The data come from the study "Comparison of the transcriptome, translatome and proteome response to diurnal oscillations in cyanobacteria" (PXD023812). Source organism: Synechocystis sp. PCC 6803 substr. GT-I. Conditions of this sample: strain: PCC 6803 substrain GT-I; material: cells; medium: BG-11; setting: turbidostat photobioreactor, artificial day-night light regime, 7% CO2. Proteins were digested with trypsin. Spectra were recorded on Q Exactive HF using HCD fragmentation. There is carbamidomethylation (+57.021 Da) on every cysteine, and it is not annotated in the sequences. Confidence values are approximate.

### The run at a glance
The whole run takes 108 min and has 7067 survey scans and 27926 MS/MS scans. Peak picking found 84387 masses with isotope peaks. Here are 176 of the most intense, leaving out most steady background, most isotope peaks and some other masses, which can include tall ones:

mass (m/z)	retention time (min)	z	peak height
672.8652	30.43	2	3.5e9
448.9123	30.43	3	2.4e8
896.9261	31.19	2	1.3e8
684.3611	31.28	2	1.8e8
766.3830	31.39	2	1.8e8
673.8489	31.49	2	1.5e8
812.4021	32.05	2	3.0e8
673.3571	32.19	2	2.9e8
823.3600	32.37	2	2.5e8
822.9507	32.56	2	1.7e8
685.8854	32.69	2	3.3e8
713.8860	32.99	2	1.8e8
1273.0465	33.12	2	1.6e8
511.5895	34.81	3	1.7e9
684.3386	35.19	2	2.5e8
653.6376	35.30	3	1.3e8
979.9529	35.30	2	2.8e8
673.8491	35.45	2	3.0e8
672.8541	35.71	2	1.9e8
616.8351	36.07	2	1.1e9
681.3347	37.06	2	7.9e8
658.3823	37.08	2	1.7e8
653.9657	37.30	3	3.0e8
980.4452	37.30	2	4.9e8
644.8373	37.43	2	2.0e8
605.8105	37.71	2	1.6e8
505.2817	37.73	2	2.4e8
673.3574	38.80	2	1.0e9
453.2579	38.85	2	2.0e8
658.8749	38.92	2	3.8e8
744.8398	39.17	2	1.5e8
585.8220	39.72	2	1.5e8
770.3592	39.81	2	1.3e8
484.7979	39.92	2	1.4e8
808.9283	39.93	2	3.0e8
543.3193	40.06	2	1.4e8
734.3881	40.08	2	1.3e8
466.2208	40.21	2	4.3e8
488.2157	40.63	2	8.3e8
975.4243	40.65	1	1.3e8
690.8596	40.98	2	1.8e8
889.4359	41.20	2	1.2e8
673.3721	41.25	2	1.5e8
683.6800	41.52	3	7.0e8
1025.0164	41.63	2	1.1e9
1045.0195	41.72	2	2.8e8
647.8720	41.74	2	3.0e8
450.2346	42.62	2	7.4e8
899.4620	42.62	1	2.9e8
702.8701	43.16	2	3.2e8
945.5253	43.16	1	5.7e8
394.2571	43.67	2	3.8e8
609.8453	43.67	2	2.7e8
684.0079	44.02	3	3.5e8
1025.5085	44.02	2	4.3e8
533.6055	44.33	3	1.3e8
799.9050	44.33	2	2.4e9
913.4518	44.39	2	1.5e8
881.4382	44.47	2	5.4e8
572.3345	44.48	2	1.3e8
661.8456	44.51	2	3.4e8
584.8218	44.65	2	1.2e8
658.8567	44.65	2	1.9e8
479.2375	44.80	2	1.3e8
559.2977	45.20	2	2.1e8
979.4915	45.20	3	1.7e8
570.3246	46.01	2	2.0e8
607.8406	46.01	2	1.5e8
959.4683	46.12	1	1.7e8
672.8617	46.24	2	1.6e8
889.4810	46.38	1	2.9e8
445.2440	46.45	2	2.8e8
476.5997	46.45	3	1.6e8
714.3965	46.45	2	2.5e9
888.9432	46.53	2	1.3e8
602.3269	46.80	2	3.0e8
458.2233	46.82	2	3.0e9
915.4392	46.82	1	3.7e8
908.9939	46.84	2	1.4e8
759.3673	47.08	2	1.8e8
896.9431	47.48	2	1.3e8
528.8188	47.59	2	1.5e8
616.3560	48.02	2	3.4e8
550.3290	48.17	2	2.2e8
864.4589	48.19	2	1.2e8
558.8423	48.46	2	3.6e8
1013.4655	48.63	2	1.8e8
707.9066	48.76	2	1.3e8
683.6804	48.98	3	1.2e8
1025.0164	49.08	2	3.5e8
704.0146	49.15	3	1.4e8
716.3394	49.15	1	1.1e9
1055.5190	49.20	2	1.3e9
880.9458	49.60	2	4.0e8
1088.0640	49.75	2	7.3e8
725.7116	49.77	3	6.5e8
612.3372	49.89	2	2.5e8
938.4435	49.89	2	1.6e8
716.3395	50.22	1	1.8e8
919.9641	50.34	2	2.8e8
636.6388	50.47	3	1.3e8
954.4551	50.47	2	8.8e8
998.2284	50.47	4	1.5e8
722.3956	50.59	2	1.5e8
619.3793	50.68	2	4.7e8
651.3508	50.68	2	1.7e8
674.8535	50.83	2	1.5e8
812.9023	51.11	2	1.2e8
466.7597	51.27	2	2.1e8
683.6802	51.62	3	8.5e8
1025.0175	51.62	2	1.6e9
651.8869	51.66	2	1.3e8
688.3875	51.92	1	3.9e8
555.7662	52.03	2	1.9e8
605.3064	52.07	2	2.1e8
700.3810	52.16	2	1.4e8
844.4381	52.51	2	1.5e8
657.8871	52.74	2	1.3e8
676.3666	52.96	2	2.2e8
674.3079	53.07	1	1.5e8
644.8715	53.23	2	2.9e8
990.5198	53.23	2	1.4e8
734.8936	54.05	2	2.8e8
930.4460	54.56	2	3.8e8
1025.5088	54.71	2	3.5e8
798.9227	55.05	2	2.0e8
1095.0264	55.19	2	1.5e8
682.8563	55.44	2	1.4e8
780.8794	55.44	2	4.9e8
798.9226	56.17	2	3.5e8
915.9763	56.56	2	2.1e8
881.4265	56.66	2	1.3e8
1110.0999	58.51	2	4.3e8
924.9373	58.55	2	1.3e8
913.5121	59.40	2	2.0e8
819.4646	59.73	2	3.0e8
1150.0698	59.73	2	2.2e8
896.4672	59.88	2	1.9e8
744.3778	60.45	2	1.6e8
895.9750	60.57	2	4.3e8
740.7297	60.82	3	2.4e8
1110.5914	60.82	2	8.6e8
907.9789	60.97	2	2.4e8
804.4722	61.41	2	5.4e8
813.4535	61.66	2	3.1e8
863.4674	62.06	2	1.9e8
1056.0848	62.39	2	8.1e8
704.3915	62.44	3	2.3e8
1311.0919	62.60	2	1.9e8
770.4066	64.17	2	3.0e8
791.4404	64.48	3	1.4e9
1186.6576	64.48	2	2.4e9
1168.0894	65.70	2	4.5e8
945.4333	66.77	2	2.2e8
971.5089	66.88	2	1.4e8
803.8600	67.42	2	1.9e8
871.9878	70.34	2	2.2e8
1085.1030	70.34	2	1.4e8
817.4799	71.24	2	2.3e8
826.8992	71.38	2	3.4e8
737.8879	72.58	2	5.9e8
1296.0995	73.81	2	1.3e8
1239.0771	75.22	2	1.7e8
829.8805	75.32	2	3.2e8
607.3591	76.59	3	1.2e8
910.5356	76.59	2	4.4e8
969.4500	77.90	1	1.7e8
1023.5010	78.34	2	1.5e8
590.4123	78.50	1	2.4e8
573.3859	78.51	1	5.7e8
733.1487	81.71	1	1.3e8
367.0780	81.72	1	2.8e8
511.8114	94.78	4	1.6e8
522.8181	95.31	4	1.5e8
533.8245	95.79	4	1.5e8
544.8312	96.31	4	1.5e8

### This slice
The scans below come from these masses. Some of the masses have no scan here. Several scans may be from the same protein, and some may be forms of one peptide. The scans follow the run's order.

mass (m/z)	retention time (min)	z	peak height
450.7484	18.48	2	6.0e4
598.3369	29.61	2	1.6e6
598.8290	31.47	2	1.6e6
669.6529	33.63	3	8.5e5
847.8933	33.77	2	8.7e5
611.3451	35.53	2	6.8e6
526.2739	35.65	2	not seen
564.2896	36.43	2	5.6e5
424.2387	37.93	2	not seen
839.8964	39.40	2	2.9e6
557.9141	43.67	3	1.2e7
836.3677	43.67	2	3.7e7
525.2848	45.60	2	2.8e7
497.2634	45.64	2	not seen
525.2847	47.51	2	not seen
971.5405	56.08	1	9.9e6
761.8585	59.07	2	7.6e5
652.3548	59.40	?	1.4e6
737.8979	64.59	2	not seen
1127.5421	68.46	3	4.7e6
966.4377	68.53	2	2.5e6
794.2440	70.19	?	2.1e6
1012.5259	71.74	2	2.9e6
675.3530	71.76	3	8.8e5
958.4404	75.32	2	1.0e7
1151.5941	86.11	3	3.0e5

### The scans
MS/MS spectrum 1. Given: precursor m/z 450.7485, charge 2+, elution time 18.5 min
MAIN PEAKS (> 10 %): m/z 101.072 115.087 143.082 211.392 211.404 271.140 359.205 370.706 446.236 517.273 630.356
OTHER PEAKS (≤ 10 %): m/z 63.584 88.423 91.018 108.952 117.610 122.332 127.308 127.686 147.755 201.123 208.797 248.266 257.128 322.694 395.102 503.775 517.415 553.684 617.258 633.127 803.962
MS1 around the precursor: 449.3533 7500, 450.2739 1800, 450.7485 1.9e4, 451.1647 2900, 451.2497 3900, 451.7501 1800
Proposed peptides:
  AAQIASSPR: near certain
Source protein: Photosystem I iron-sulfur center (psaC, P32422)
Annotated peaks: y3 = 359.205, y4 = 446.236, y5 = 517.273, y6 = 630.356, b2 = 143.082, b3 = 271.140, y7-H2O++ = 370.706, a2 = 115.087, immonium Q = 101.072

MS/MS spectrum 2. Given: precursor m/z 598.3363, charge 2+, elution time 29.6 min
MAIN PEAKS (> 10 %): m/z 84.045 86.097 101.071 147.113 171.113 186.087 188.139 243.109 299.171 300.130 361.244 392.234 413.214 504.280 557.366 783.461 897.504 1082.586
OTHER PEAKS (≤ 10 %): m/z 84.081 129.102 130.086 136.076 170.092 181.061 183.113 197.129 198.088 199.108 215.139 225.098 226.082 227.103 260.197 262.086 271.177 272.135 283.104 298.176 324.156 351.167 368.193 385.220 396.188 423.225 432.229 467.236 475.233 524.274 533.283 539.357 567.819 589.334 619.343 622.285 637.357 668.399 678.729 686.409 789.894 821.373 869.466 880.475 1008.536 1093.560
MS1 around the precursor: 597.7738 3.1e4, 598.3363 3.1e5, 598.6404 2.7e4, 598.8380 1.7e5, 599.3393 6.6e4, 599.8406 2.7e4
Proposed peptides:
  IGQNPEPVTIK: near certain
Source protein: Photosystem I reaction center subunit II (psaD, P19569)
Annotated peaks: y1 = 147.113, y2 = 260.197, y3 = 361.244, y5 = 557.366, y6 = 686.409, y7 = 783.461, y7++ = 392.234, y8 = 897.504, y10 = 1082.586, b2 = 171.113, b3 = 299.171, b4 = 413.214, y1-H2O = 129.102, y1-NH3 = 130.086, y5-H2O = 539.357, y6-H2O = 668.399, y8-NH3 = 880.475, y9-NH3 = 1008.536, y9-H2O++ = 504.280, y10-NH3++ = 533.283, b4-NH3 = 396.188, b6-NH3 = 622.285, a3 = 271.177, a4 = 385.220, prec-H2O++ = 589.334, internal GQ = 186.087, internal PV = 197.129, internal PE-CO = 199.108, internal TI = 215.139, internal PE = 227.103, internal QN = 243.109, internal PVT = 298.176, internal GQN = 300.130, internal PEP = 324.156, internal PEPV = 423.225, internal PEPVT = 524.274, internal PEPVTI = 637.357, immonium E-H2O = 84.045, immonium K-NH3 = 84.081, immonium L/I = 86.097, immonium Q = 101.071

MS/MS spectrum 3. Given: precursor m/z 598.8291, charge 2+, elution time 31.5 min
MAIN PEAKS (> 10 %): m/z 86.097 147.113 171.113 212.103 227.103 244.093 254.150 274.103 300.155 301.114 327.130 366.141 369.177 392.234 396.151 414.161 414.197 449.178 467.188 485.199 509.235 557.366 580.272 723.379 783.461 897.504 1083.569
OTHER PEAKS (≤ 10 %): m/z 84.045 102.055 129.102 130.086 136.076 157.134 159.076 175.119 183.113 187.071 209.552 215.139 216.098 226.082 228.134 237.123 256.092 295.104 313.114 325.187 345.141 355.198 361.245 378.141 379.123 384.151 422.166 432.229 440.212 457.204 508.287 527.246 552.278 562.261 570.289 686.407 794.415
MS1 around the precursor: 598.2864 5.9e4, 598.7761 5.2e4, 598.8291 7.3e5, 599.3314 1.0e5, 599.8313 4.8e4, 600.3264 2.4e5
Compared with scan 2, the neutral mass is about 0.99 Da heavier. Recurring here: scan 2's b2, y1, y3, y5, y6, y7, y7++ and y8. Shifted by that mass: that scan's b3 to 300.155, b4 to 414.197, y10 to 1083.569.
Proposed peptides:
  IGQ(deam)NPEPVTIK: near certain
Source protein: Photosystem I reaction center subunit II (psaD, P19569)
Annotated peaks: y1 = 147.113, y3 = 361.245, y5 = 557.366, y6 = 686.407, y7 = 783.461, y7++ = 392.234, y8 = 897.504, y10 = 1083.569, b2 = 171.113, b3 = 300.155, b4 = 414.197, y1-H2O = 129.102, y1-NH3 = 130.086, internal GQ(deam)N = 301.114, immonium E-H2O = 84.045, immonium L/I = 86.097, immonium E = 102.055

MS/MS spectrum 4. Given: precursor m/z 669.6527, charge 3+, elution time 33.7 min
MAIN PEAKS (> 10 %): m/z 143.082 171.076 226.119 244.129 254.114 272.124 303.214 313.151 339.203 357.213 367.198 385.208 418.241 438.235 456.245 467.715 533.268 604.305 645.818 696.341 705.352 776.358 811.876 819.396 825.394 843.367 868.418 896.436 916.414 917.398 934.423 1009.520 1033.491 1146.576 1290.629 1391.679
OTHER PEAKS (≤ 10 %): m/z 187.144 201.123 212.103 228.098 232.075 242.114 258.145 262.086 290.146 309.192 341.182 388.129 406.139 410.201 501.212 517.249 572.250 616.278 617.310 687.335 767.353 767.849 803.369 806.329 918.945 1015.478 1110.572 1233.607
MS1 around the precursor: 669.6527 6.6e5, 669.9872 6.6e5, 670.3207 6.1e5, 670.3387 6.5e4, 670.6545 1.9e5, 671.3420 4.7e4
Proposed peptides:
  AAQ(deam)IASSPRTEDCVGCKR: toss-up
Source protein: Photosystem I iron-sulfur center (psaC, P32422), if the peptide is right
Annotated peaks: y2 = 303.214, y13++ = 776.358, y14++ = 811.876, y15++ = 868.418, b2 = 143.082, b3 = 272.124, b4 = 385.208, b5 = 456.245, y13-H2O++ = 767.353, b3-H2O = 254.114, b4-H2O = 367.198, b5-H2O = 438.235, a3 = 244.129, a4 = 357.213, y13-H2O++ 13C = 767.849

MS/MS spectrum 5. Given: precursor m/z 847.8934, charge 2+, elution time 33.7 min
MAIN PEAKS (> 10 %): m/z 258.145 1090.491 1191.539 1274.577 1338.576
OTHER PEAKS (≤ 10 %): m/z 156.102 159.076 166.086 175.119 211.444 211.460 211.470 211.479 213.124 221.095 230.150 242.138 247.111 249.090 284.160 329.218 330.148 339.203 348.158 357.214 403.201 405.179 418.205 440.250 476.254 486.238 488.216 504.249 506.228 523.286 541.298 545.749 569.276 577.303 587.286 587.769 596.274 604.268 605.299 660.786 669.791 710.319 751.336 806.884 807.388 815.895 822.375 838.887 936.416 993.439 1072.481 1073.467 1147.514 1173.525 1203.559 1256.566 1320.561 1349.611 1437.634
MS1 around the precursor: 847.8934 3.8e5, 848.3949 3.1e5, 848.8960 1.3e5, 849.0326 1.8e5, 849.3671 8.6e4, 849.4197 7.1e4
Proposed peptides:
  TGVVM(ox)TPGNAFGEGGER: near certain
Source protein: Aspartate aminotransferase (aspC, Q55679)
Annotated peaks: y1 = 175.119, y4 = 418.205, y6 = 604.268, y7 = 751.336, y8 = 822.375, y9 = 936.416, y10 = 993.439, y11 = 1090.491, y11++ = 545.749, y12 = 1191.539, y12++ = 596.274, y13 = 1338.576, y13++ = 669.791, y14 = 1437.634, b2 = 159.076, b3 = 258.145, b4 = 357.214, b5 = 504.249, b6 = 605.299, y10-H2O++ = 488.216, y11-H2O = 1072.481, y11-NH3 = 1073.467, y12-H2O = 1173.525, y13-CH4SO = 1274.577, y13-H2O = 1320.561, y13-H2O++ = 660.786, y14-H2O++ = 710.319, b4-H2O = 339.203, b5-CH4SO = 440.250, b5-H2O = 486.238, b6-CH4SO = 541.298, b6-H2O = 587.286, a3 = 230.150, a4 = 329.218, a5 = 476.254, a6 = 577.303, prec-CH4SO++ = 815.895, prec-H2O++ = 838.887, internal M(ox)T-CO = 221.095, internal VM(ox) = 247.111, internal M(ox)T = 249.090, internal VM(ox)T-H2O = 330.148, internal VM(ox)T = 348.158, internal GVVM(ox) = 403.201, internal AFGE = 405.179

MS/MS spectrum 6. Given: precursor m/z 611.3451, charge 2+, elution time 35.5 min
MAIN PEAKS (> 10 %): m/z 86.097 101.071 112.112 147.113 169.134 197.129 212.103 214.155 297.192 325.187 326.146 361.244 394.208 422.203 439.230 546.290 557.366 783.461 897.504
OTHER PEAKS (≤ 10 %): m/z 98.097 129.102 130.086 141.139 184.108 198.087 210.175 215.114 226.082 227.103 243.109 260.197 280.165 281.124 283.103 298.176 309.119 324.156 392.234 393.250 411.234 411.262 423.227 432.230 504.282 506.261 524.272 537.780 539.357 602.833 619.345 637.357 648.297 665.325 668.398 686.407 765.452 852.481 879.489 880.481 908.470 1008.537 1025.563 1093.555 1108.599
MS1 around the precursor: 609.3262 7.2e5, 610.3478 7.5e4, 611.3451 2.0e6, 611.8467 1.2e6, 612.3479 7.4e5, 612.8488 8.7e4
Against scan 2, the neutral mass is about 26.02 Da heavier. Shared peaks include scan 2's y1, y2, y3, y5, y6, y7, y7++ and y8. Moved by the same mass: scan 2's b2 to 197.129, b3 to 325.187, b4 to 439.230.
Proposed peptides:
  (+26)-IGQNPEPVTIK: likely
Source protein: Photosystem I reaction center subunit II (psaD, P19569), if the peptide is right
Annotated peaks: y1 = 147.113, y2 = 260.197, y3 = 361.244, y5 = 557.366, y6 = 686.407, y7 = 783.461, y7++ = 392.234, y8 = 897.504, y9 = 1025.563, b2 = 197.129, b3 = 325.187, b4 = 439.230, b6 = 665.325, y1-H2O = 129.102, y1-NH3 = 130.086, y5-H2O = 539.357, y6-H2O = 668.398, y7-H2O = 765.452, y8-H2O = 879.489, y8-NH3 = 880.481, y9-NH3 = 1008.537, y9-H2O++ = 504.282, b4-NH3 = 422.203, b6-NH3 = 648.297, a1 = 112.112, a2 = 169.134, a3 = 297.192, a4 = 411.234, prec-NH3++ = 602.833, internal NP-CO = 184.108, internal NP = 212.103, internal QN-CO = 215.114, internal PE = 227.103, internal QN = 243.109, internal PVT-H2O = 280.165, internal PVT = 298.176, internal PEP = 324.156, internal PVTI = 411.262, internal PEPV = 423.227, internal PEPVT = 524.272, internal PEPVTI = 637.357, immonium L/I = 86.097, immonium Q = 101.071

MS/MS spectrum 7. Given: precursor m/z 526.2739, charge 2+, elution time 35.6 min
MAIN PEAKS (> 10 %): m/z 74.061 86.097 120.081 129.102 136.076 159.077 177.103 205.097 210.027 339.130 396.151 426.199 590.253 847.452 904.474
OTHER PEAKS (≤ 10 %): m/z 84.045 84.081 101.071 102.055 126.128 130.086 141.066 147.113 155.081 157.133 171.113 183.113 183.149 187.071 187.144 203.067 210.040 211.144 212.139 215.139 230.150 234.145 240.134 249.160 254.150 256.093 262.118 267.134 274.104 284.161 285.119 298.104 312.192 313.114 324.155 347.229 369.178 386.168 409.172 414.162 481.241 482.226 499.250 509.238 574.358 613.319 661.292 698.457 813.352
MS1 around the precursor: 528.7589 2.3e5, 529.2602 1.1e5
Proposed peptides:
  FGGS(fo)TGGLLSK: toss-up
  FGGST(fo)GGLLSK: long shot
Source protein: Photosystem I reaction center subunit II (psaD, P19569)
Annotated peaks under the best match: y1 = 147.113, y2 = 234.145, y3 = 347.229, y6 = 574.358, y9 = 847.452, y10 = 904.474, b2 = 205.097, b3 = 262.118, y1-H2O = 129.102, y1-NH3 = 130.086, a2 = 177.103, internal TG-H2O = 141.066, internal TG = 159.077, internal GL = 171.113, internal GS(fo)T-H2O = 256.093, internal GS(fo)T = 274.104, immonium T = 74.061, immonium K-NH3 = 84.081, immonium L/I = 86.097, immonium F = 120.081

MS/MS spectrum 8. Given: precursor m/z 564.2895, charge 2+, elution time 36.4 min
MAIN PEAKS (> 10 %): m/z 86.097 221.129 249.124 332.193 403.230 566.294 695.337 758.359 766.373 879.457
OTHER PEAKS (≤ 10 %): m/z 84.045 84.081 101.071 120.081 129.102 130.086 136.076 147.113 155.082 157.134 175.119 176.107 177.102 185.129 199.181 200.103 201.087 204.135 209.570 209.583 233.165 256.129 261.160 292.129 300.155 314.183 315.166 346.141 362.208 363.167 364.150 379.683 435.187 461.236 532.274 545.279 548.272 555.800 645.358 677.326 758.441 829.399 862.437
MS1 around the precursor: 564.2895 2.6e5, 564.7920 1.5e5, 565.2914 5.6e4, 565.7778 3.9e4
Proposed peptides:
  TFLAEYAQGK: near certain
Source protein: Serine/threonine-protein kinase B (spkB, P74297)
Annotated peaks: y1 = 147.113, y2 = 204.135, y3 = 332.193, y4 = 403.230, y5 = 566.294, y6 = 695.337, y7 = 766.373, y8 = 879.457, b2 = 249.124, b3 = 362.208, y1-H2O = 129.102, y1-NH3 = 130.086, y3-H2O = 314.183, y3-NH3 = 315.166, y6-H2O = 677.326, y8-NH3 = 862.437, a2 = 221.129, internal LA-CO = 157.134, internal LA = 185.129, internal AQ = 200.103, internal AE = 201.087, internal FL-CO = 233.165, internal FL = 261.160, internal AEY-H2O = 346.141, internal YAQ = 363.167, internal AEY = 364.150, internal AEYA = 435.187, immonium E-H2O = 84.045, immonium K-NH3 = 84.081, immonium L/I = 86.097, immonium Q = 101.071, immonium F = 120.081, immonium Y = 136.076

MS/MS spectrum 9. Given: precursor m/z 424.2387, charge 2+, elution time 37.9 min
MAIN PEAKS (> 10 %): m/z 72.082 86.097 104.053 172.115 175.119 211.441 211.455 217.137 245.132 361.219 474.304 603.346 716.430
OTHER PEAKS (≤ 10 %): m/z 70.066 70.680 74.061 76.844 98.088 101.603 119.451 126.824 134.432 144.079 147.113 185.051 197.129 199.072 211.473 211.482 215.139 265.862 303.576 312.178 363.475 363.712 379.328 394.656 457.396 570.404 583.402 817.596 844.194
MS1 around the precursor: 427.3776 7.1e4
Proposed peptides:
  MLELSVR: near certain
Source protein: Serine/threonine-protein kinase B (spkB, P74297)
Annotated peaks: y1 = 175.119, y3 = 361.219, y4 = 474.304, y5 = 603.346, y6 = 716.430, b2 = 245.132, a2 = 217.137, immonium V = 72.082, immonium L/I = 86.097, immonium M = 104.053

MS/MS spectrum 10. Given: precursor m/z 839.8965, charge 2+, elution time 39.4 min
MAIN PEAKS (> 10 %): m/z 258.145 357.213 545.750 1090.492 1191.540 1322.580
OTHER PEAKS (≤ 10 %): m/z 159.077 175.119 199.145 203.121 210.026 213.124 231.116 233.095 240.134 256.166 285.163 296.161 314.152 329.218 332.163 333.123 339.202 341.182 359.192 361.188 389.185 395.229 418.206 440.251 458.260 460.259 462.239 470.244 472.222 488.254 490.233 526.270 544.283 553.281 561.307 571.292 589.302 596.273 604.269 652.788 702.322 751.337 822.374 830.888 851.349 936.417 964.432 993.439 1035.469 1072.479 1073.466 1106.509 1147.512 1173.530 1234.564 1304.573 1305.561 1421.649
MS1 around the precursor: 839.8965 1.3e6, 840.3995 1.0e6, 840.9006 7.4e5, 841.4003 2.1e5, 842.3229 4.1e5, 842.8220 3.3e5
Compared with scan 5, this peptide measures about 15.99 Da lighter. Recurring here: that scan's y7, y8, y9, y10, y11, y11++, y12 and y12++. Shifted by that mass: scan 5's b5 to 488.254, b6 to 589.302, y13 to 1322.580, y14 to 1421.649.
Proposed peptides:
  TGVVMTPGNAFGEGGER: near certain
Source protein: Aspartate aminotransferase (aspC, Q55679)
Annotated peaks: y1 = 175.119, y4 = 418.206, y6 = 604.269, y7 = 751.337, y8 = 822.374, y9 = 936.417, y10 = 993.439, y11 = 1090.492, y11++ = 545.750, y12 = 1191.540, y12++ = 596.273, y13 = 1322.580, y14 = 1421.649, b2 = 159.077, b3 = 258.145, b4 = 357.213, b5 = 488.254, b6 = 589.302, y11-H2O = 1072.479, y11-NH3 = 1073.466, y12-H2O = 1173.530, y13-H2O = 1304.573, y13-NH3 = 1305.561, y13-H2O++ = 652.788, y14-H2O++ = 702.322, b3-H2O = 240.134, b4-H2O = 339.202, b5-H2O = 470.244, b6-H2O = 571.292, a4 = 329.218, a5 = 460.259, a6 = 561.307, prec-H2O++ = 830.888, internal VV = 199.145, internal VM-CO = 203.121, internal VM = 231.116, internal MT = 233.095, internal GVV = 256.166, internal VMT-H2O = 314.152, internal VMT = 332.163

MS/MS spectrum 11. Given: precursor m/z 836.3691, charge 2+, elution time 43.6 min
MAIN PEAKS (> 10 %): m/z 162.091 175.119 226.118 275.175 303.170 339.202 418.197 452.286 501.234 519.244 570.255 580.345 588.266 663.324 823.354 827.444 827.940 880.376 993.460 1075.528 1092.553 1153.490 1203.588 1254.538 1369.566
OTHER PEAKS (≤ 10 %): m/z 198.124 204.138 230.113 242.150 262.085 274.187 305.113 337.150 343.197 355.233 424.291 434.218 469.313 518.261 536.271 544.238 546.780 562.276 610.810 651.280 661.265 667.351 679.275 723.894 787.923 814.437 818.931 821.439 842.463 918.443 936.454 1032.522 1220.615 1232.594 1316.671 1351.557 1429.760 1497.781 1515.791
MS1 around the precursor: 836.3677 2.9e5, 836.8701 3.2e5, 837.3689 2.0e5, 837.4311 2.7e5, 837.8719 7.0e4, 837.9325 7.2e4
Proposed peptides:
  (+26)-IYDTCIGCTQCVR: very likely
Source protein: Photosystem I iron-sulfur center (psaC, P32422)
Annotated peaks: y1 = 175.119, y2 = 274.187, y3 = 434.218, y4 = 562.276, y5 = 663.324, y6 = 823.354, y7 = 880.376, y8 = 993.460, y9 = 1153.490, y10 = 1254.538, y11 = 1369.566, b2 = 303.170, b3 = 418.197, b4 = 519.244, b5 = 679.275, y11-H2O = 1351.557, b4-H2O = 501.234, b5-H2O = 661.265, a2 = 275.175, a5 = 651.280, internal TQ = 230.113, internal TC = 262.085

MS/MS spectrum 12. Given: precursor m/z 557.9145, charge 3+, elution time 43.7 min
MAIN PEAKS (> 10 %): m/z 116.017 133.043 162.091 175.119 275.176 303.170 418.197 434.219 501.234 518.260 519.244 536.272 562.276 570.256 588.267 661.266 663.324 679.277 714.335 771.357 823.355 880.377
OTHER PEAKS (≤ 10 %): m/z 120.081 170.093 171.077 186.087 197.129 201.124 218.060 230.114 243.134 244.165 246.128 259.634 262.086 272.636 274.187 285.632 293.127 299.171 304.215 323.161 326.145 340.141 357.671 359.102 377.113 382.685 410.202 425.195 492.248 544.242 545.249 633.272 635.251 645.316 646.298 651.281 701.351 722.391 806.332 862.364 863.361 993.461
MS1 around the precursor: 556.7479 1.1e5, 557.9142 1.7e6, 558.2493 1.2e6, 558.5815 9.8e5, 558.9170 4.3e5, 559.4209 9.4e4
Same neutral mass as scan 11, at another charge and at about the same time. Recurring here: scan 11's y1, y2, y3, y4, y5, y6, y7 and y8.
Proposed peptides:
  (+26)-IYDTCIGCTQCVR: very likely
Source protein: Photosystem I iron-sulfur center (psaC, P32422)
Annotated peaks: y1 = 175.119, y2 = 274.187, y3 = 434.219, y4 = 562.276, y5 = 663.324, y6 = 823.355, y7 = 880.377, y8 = 993.461, b2 = 303.170, b3 = 418.197, b4 = 519.244, b5 = 679.277, y4-NH3 = 545.249, y5-H2O = 645.316, y5-NH3 = 646.298, y5-H2O++ = 323.161, y6-NH3 = 806.332, y7-H2O = 862.364, b4-H2O = 501.234, b5-H2O = 661.266, a2 = 275.176, a5 = 651.281, internal GC = 218.060, internal TQ = 230.114, internal TC = 262.086, internal DTC-H2O = 359.102, internal DTC = 377.113, immonium C(cam) = 133.043, y7-H2O 13C = 863.361

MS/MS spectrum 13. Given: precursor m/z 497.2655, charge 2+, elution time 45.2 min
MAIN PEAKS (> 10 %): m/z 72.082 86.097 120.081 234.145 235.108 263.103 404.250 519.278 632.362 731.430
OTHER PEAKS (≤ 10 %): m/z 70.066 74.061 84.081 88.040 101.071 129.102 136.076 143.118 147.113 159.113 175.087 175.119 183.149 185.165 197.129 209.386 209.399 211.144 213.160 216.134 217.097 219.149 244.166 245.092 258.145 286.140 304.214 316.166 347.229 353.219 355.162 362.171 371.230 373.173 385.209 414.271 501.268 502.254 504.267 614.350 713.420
Proposed peptides:
  DFVIN(deam)GLSK: near certain
Source protein: Aspartate aminotransferase (aspC, Q55679)
Annotated peaks: y1 = 147.113, y2 = 234.145, y3 = 347.229, y4 = 404.250, y5 = 519.278, y6 = 632.362, y7 = 731.430, b2 = 263.103, b3 = 362.171, y1-H2O = 129.102, y2-H2O = 216.134, y5-H2O = 501.268, y5-NH3 = 502.254, y6-H2O = 614.350, y7-H2O = 713.420, b2-H2O = 245.092, a1 = 88.040, a2 = 235.108, internal VI-CO = 185.165, internal VI = 213.160, internal GLS = 258.145, internal IN(deam)G = 286.140, internal N(deam)GLS = 373.173, internal VIN(deam)G = 385.209, immonium V = 72.082, immonium K-NH3 = 84.081, immonium L/I = 86.097, immonium F = 120.081

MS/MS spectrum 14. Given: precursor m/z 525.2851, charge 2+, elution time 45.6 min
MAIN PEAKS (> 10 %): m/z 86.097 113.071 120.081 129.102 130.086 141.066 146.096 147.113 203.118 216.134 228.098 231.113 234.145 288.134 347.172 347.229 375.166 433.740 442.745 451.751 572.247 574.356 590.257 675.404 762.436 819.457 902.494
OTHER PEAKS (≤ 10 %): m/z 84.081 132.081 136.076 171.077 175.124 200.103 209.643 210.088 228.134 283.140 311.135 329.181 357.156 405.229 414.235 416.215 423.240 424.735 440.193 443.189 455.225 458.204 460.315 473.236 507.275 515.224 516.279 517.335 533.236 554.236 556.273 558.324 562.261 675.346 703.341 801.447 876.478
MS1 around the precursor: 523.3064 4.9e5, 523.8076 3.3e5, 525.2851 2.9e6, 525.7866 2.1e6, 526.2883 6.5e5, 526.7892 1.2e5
Proposed peptides:
  (+26)-FGGSTGGLLSK: likely
Source protein: Photosystem I reaction center subunit II (psaD, P19569), if the peptide is right
Annotated peaks: y1 = 147.113, y2 = 234.145, y3 = 347.229, y4 = 460.315, y5 = 517.335, y6 = 574.356, y7 = 675.404, y8 = 762.436, y9 = 819.457, y10 = 876.478, b2 = 231.113, b3 = 288.134, b4 = 375.166, b6 = 533.236, b7 = 590.257, b8 = 703.341, y1-H2O = 129.102, y1-NH3 = 130.086, y2-H2O = 216.134, y9-H2O = 801.447, b4-H2O = 357.156, b5-H2O = 458.204, b6-H2O = 515.224, b7-H2O = 572.247, a1 = 146.096, a2 = 203.118, a4 = 347.172, a7 = 562.261, a8 = 675.346, prec-H2O++ = 516.279, internal GGL = 228.134, internal TGGL = 329.181, immonium K-NH3 = 84.081, immonium L/I = 86.097, immonium F = 120.081

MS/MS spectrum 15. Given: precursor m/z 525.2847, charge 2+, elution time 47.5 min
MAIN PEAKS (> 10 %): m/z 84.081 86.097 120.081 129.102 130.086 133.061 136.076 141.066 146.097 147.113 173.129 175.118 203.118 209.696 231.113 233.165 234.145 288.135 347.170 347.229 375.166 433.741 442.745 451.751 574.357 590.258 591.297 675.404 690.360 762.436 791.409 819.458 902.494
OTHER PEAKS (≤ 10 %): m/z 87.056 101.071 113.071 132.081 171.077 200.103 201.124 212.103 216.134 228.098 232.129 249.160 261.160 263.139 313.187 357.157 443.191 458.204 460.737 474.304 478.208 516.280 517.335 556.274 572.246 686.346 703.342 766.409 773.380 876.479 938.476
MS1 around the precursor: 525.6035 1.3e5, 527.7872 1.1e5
Proposed peptides:
  (+26)-FGGSTGGLLSK: likely
Source protein: Photosystem I reaction center subunit II (psaD, P19569), if the peptide is right
Annotated peaks: y1 = 147.113, y2 = 234.145, y3 = 347.229, y5 = 517.335, y6 = 574.357, y7 = 675.404, y8 = 762.436, y9 = 819.458, y10 = 876.479, b2 = 231.113, b3 = 288.135, b4 = 375.166, b7 = 590.258, b8 = 703.342, y1-H2O = 129.102, y1-NH3 = 130.086, y2-H2O = 216.134, b4-H2O = 357.157, b5-H2O = 458.204, b7-H2O = 572.246, a1 = 146.097, a2 = 203.118, a4 = 347.170, prec-H2O++ = 516.280, internal LS-CO = 173.129, internal LS = 201.124, immonium K-NH3 = 84.081, immonium L/I = 86.097, immonium F = 120.081

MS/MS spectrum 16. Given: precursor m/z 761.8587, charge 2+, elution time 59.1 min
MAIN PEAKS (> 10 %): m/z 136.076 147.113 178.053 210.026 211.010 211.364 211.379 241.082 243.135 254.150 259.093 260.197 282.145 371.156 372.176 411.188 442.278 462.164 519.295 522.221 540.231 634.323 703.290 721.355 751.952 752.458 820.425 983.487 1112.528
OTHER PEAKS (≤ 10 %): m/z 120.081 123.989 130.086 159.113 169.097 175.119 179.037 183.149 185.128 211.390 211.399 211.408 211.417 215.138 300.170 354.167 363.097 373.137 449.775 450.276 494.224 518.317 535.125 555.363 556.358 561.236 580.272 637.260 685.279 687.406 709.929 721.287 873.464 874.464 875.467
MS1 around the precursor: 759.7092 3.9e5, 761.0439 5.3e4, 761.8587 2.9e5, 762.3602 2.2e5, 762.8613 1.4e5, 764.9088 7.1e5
Proposed peptides:
  (pyro)-QGLEEYVSDCVIK: near certain
Source protein: Circadian clock protein KaiC2 (kaiC2, P73860)
Annotated peaks: y1 = 147.113, y2 = 260.197, y4 = 519.295, y5 = 634.323, y6 = 721.355, y7 = 820.425, y8 = 983.487, y9 = 1112.528, b3 = 282.145, b4 = 411.188, b5 = 540.231, b6 = 703.290, y1-NH3 = 130.086, b5-H2O = 522.221, b6-H2O = 685.279, a3 = 254.150, internal LE-CO = 215.138, internal EE-H2O = 241.082, internal LE = 243.135, internal EE = 259.093, internal LEE-H2O = 354.167, internal SDC = 363.097, internal LEE = 372.176, internal VSDC = 462.164, immonium Y = 136.076

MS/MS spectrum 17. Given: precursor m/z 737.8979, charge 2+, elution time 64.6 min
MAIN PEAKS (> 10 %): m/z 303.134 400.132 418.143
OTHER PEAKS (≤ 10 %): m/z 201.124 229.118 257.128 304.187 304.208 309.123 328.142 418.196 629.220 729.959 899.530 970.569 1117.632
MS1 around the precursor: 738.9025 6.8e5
Proposed peptides:
  DLEFADVNLGLIR: very likely
Source protein: Sll1884 protein (sll1884, P74121)
Annotated peaks: y8 = 899.530, y9 = 970.569, y10 = 1117.632, b2 = 229.118, a2 = 201.124

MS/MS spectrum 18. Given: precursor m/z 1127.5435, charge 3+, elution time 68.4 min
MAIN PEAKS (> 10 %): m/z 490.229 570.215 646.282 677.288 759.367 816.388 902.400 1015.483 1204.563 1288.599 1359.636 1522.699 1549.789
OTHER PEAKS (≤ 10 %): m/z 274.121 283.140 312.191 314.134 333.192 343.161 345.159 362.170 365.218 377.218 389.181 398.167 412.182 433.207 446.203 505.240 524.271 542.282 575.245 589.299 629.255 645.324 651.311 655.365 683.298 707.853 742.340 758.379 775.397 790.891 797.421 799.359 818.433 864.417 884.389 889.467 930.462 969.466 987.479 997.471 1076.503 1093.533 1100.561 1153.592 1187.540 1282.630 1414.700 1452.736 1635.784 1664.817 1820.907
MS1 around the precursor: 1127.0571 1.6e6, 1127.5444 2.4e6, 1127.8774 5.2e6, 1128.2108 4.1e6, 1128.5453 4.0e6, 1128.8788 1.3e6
Proposed peptides:
  NPAEYALGPYQPITTELYACILPQGDGDWK: near certain
Source protein: Sll0064 protein (sll0064, Q55146)
Annotated peaks: y2 = 333.192, y4 = 505.240, y6 = 677.288, y8 = 902.400, y9 = 1015.483, y11 = 1288.599, y12 = 1359.636, y13 = 1522.699, y14 = 1635.784, b3 = 283.140, b4 = 412.182, b5 = 575.245, b6 = 646.282, b7 = 759.367, b8 = 816.388, b10 = 1076.503, b11 = 1204.563, b13 = 1414.700, y8-H2O = 884.389, y9-H2O = 997.471, b6-NH3 = 629.255, b7-NH3 = 742.340, b8-NH3 = 799.359, b11-NH3 = 1187.540, internal CI = 274.121, internal PIT = 312.191, internal ACI = 345.159, internal PYQ = 389.181, internal PQGD = 398.167, internal GPYQ = 446.203, internal PITTE = 542.282, internal PQGDGD = 570.215, internal PAEYAL = 645.324, internal PITTEL = 655.365

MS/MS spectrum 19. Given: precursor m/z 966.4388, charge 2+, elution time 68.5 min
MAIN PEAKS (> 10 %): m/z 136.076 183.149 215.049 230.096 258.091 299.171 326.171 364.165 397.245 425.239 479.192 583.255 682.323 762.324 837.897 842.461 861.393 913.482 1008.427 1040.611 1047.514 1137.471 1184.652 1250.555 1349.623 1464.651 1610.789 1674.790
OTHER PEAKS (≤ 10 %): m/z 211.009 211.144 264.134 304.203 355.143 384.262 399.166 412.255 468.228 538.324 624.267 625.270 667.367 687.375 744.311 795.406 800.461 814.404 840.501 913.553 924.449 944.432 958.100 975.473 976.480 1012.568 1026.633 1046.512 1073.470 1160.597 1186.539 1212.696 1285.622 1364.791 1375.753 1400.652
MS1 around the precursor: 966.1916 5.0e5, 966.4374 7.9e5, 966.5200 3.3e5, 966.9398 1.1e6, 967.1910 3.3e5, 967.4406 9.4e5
Proposed peptides:
  (+26)-ACPLDVLEM(ox)VPWDGCK: very likely
Source protein: Photosystem I iron-sulfur center (psaC, P32422)
Annotated peaks: y3 = 364.165, y4 = 479.192, y6 = 762.324, y7 = 861.393, y8 = 1008.427, y9 = 1137.471, y10 = 1250.555, y11 = 1349.623, y12 = 1464.651, y14 = 1674.790, y14++ = 837.897, b2 = 258.091, b3 = 355.143, b4 = 468.228, b5 = 583.255, b6 = 682.323, b7 = 795.406, b8 = 924.449, y6-H2O = 744.311, y8-CH4SO = 944.432, y9-CH4SO = 1073.470, y11-CH4SO = 1285.622, y12-CH4SO = 1400.652, y14-CH4SO = 1610.789, a2 = 230.096, internal PL-CO = 183.149, internal PL = 211.144, internal PLD = 326.171, internal PWD = 399.166, internal PLDV = 425.239, internal PLDVL = 538.324, internal PLDVLE = 667.367

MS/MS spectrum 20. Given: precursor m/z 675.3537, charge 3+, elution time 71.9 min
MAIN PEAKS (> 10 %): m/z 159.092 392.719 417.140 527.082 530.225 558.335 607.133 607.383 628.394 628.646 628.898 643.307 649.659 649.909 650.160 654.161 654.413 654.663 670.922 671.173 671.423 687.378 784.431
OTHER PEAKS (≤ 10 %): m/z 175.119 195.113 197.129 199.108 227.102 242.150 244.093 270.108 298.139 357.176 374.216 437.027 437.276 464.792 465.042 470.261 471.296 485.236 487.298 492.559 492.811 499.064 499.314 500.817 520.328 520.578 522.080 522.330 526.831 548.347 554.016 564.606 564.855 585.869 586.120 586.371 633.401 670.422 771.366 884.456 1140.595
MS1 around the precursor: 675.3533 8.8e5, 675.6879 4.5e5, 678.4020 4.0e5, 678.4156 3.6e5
Proposed peptides:
  DDWLIQLDQIPEAIAQR: near certain
Source protein: Aspartate aminotransferase (aspC, Q55679)
Annotated peaks: y1 = 175.119, y3 = 374.216, y4 = 487.298, y5 = 558.335, y6 = 687.378, y7 = 784.431, y7++ = 392.719, y10 = 1140.595, b3 = 417.140, b4 = 530.225, b5 = 643.307, b6 = 771.366, b7 = 884.456, internal PEA = 298.139, internal QLD = 357.176, internal IQLD = 470.261, internal QLDQ = 485.236, immonium W = 159.092

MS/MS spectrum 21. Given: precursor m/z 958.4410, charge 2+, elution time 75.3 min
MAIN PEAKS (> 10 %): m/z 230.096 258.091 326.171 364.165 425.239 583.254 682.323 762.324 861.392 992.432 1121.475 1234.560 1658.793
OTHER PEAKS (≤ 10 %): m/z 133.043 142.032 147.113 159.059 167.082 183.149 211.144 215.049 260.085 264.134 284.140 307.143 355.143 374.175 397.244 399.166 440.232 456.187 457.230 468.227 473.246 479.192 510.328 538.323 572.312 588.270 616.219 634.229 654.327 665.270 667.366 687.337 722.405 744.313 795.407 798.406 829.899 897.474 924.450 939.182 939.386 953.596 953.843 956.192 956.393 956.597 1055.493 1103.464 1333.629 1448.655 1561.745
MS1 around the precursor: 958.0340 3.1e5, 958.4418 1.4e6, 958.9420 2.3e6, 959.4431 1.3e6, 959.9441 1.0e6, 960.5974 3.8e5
Compared with scan 19, this peptide measures about 16.00 Da lighter. The peaks in common include scan 19's b5, b6, b7, b8, y3, y4, y6 and y7. Moved by the same mass: that scan's y8 to 992.432, y9 to 1121.475, y10 to 1234.560, y11 to 1333.629, y12 to 1448.655.
Proposed peptides:
  (+26)-ACPLDVLEMVPWDGCK: very likely
Source protein: Photosystem I iron-sulfur center (psaC, P32422)
Annotated peaks: y1 = 147.113, y2 = 307.143, y3 = 364.165, y4 = 479.192, y5 = 665.270, y6 = 762.324, y7 = 861.392, y8 = 992.432, y9 = 1121.475, y10 = 1234.560, y11 = 1333.629, y12 = 1448.655, y13 = 1561.745, y14 = 1658.793, y14++ = 829.899, b2 = 258.091, b3 = 355.143, b4 = 468.227, b5 = 583.254, b6 = 682.323, b7 = 795.407, b8 = 924.450, b9 = 1055.493, y6-H2O = 744.313, y9-H2O = 1103.464, a2 = 230.096, a4 = 440.232, a6 = 654.327, internal PL-CO = 183.149, internal PL = 211.144, internal PW = 284.140, internal PLD = 326.171, internal LEM = 374.175, internal PWD = 399.166, internal PLDV = 425.239, internal PWDG = 456.187, internal DVLE = 457.230, internal VLEM = 473.246, internal PLDVL = 538.323, internal PWDGC = 616.219, internal PLDVLE = 667.366, immonium C(cam) = 133.043

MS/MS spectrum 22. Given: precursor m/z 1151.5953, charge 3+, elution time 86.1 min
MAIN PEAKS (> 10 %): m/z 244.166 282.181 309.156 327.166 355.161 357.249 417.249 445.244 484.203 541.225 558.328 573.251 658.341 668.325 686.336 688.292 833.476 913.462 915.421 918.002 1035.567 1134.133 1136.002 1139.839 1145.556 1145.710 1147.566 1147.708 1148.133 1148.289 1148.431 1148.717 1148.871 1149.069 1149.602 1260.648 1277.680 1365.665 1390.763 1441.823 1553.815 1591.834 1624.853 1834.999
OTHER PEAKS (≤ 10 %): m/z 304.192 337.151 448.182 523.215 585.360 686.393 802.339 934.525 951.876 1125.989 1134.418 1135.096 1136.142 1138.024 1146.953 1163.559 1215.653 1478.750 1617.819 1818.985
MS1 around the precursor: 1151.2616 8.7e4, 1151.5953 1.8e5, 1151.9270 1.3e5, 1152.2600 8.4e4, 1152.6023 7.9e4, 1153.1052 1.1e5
Proposed peptides:
  Q(deam)GSVEGFNINGTLEGIPIAYIQNTTTFDIIPK isolated at M+1: toss-up
  QGSVEGFNIN(deam)GTLEGIPIAYIQNTTTFDIIPK isolated at M+1: long shot
  QGSVEGFN(deam)INGTLEGIPIAYIQNTTTFDIIPK isolated at M+1: long shot
Source protein: Sll0064 protein (sll0064, Q55146)
Annotated peaks under the best match: y2 = 244.166, y3 = 357.249, y5 = 585.360, y7 = 833.476, y7++ = 417.249, y8 = 934.525, y9 = 1035.567, y10 = 1149.602, y11 = 1277.680, y12 = 1390.763, y13 = 1553.815, y14 = 1624.853, y16 = 1834.999, y16++ = 918.002, y11-NH3 = 1260.648, b4-H2O = 355.161, b5-H2O = 484.203, b6-H2O = 541.225, b7-H2O = 688.292, b8-H2O = 802.339, b9-H2O = 915.421, internal PIA = 282.181, internal PIAY = 445.244, internal EGFN = 448.182, internal PIAYI = 558.328

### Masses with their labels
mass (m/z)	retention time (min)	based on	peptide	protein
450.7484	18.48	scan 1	AAQIASSPR	psaC
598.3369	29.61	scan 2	IGQNPEPVTIK	psaD
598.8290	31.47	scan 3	IGQ(deam)NPEPVTIK	psaD
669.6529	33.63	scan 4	AAQ(deam)IASSPRTEDCVGCKR (uncertain)	psaC, if the peptide is right
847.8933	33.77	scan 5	TGVVM(ox)TPGNAFGEGGER	aspC
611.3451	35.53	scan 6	(+26)-IGQNPEPVTIK (uncertain)	psaD, if the peptide is right
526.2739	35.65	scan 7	FGGS(fo)TGGLLSK (site uncertain)	psaD
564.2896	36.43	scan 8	TFLAEYAQGK	spkB
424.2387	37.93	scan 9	MLELSVR	spkB
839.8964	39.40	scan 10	TGVVMTPGNAFGEGGER	aspC
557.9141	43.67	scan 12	(+26)-IYDTCIGCTQCVR	psaC
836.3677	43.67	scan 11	(+26)-IYDTCIGCTQCVR	psaC
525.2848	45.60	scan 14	(+26)-FGGSTGGLLSK (uncertain)	psaD, if the peptide is right
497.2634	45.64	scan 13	DFVIN(deam)GLSK	aspC
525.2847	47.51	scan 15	(+26)-FGGSTGGLLSK (uncertain)	psaD, if the peptide is right
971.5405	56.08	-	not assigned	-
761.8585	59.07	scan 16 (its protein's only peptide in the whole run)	(pyro)-QGLEEYVSDCVIK	kaiC2 (rests on one peptide)
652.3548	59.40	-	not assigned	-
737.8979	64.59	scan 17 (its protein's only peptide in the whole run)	DLEFADVNLGLIR	Sll1884 protein (P74121) (rests on one peptide)
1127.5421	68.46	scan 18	NPAEYALGPYQPITTELYACILPQGDGDWK	Sll0064 protein (Q55146)
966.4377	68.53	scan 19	(+26)-ACPLDVLEM(ox)VPWDGCK	psaC
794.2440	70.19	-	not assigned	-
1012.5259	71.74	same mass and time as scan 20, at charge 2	DDWLIQLDQIPEAIAQR	aspC
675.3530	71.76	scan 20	DDWLIQLDQIPEAIAQR	aspC
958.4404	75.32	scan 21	(+26)-ACPLDVLEMVPWDGCK	psaC
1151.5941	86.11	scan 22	Q(deam)GSVEGFNINGTLEGIPIAYIQNTTTFDIIPK isolated at M+1 (uncertain)	Sll0064 protein (Q55146)

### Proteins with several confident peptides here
- Scans 1, 11, 12, 19 and 21: 3 peptides of Photosystem I iron-sulfur center (psaC, P32422). These scans cover residues 7-44 of its 81 residues. Scan 4 may belong here too.
- Scans 2, 3 and 7: 2 peptides of Photosystem I reaction center subunit II (psaD, P19569). These scans cover residues 11-21 and 122-132 of its 141 residues. Scans 6, 14 and 15 may belong here too.
- Scans 5, 10, 13 and 20: 3 peptides of Aspartate aminotransferase (aspC, Q55679). These scans cover residues 154-170, 307-315 and 350-366 of its 394 residues.
- Scans 8 and 9: 2 peptides of Serine/threonine-protein kinase B (spkB, P74297). These scans cover residues 277-283 and 439-448 of its 574 residues.
- Scans 18 and 22: 2 peptides of Sll0064 protein (sll0064, Q55146). These scans cover residues 137-168 and 213-242 of its 275 residues.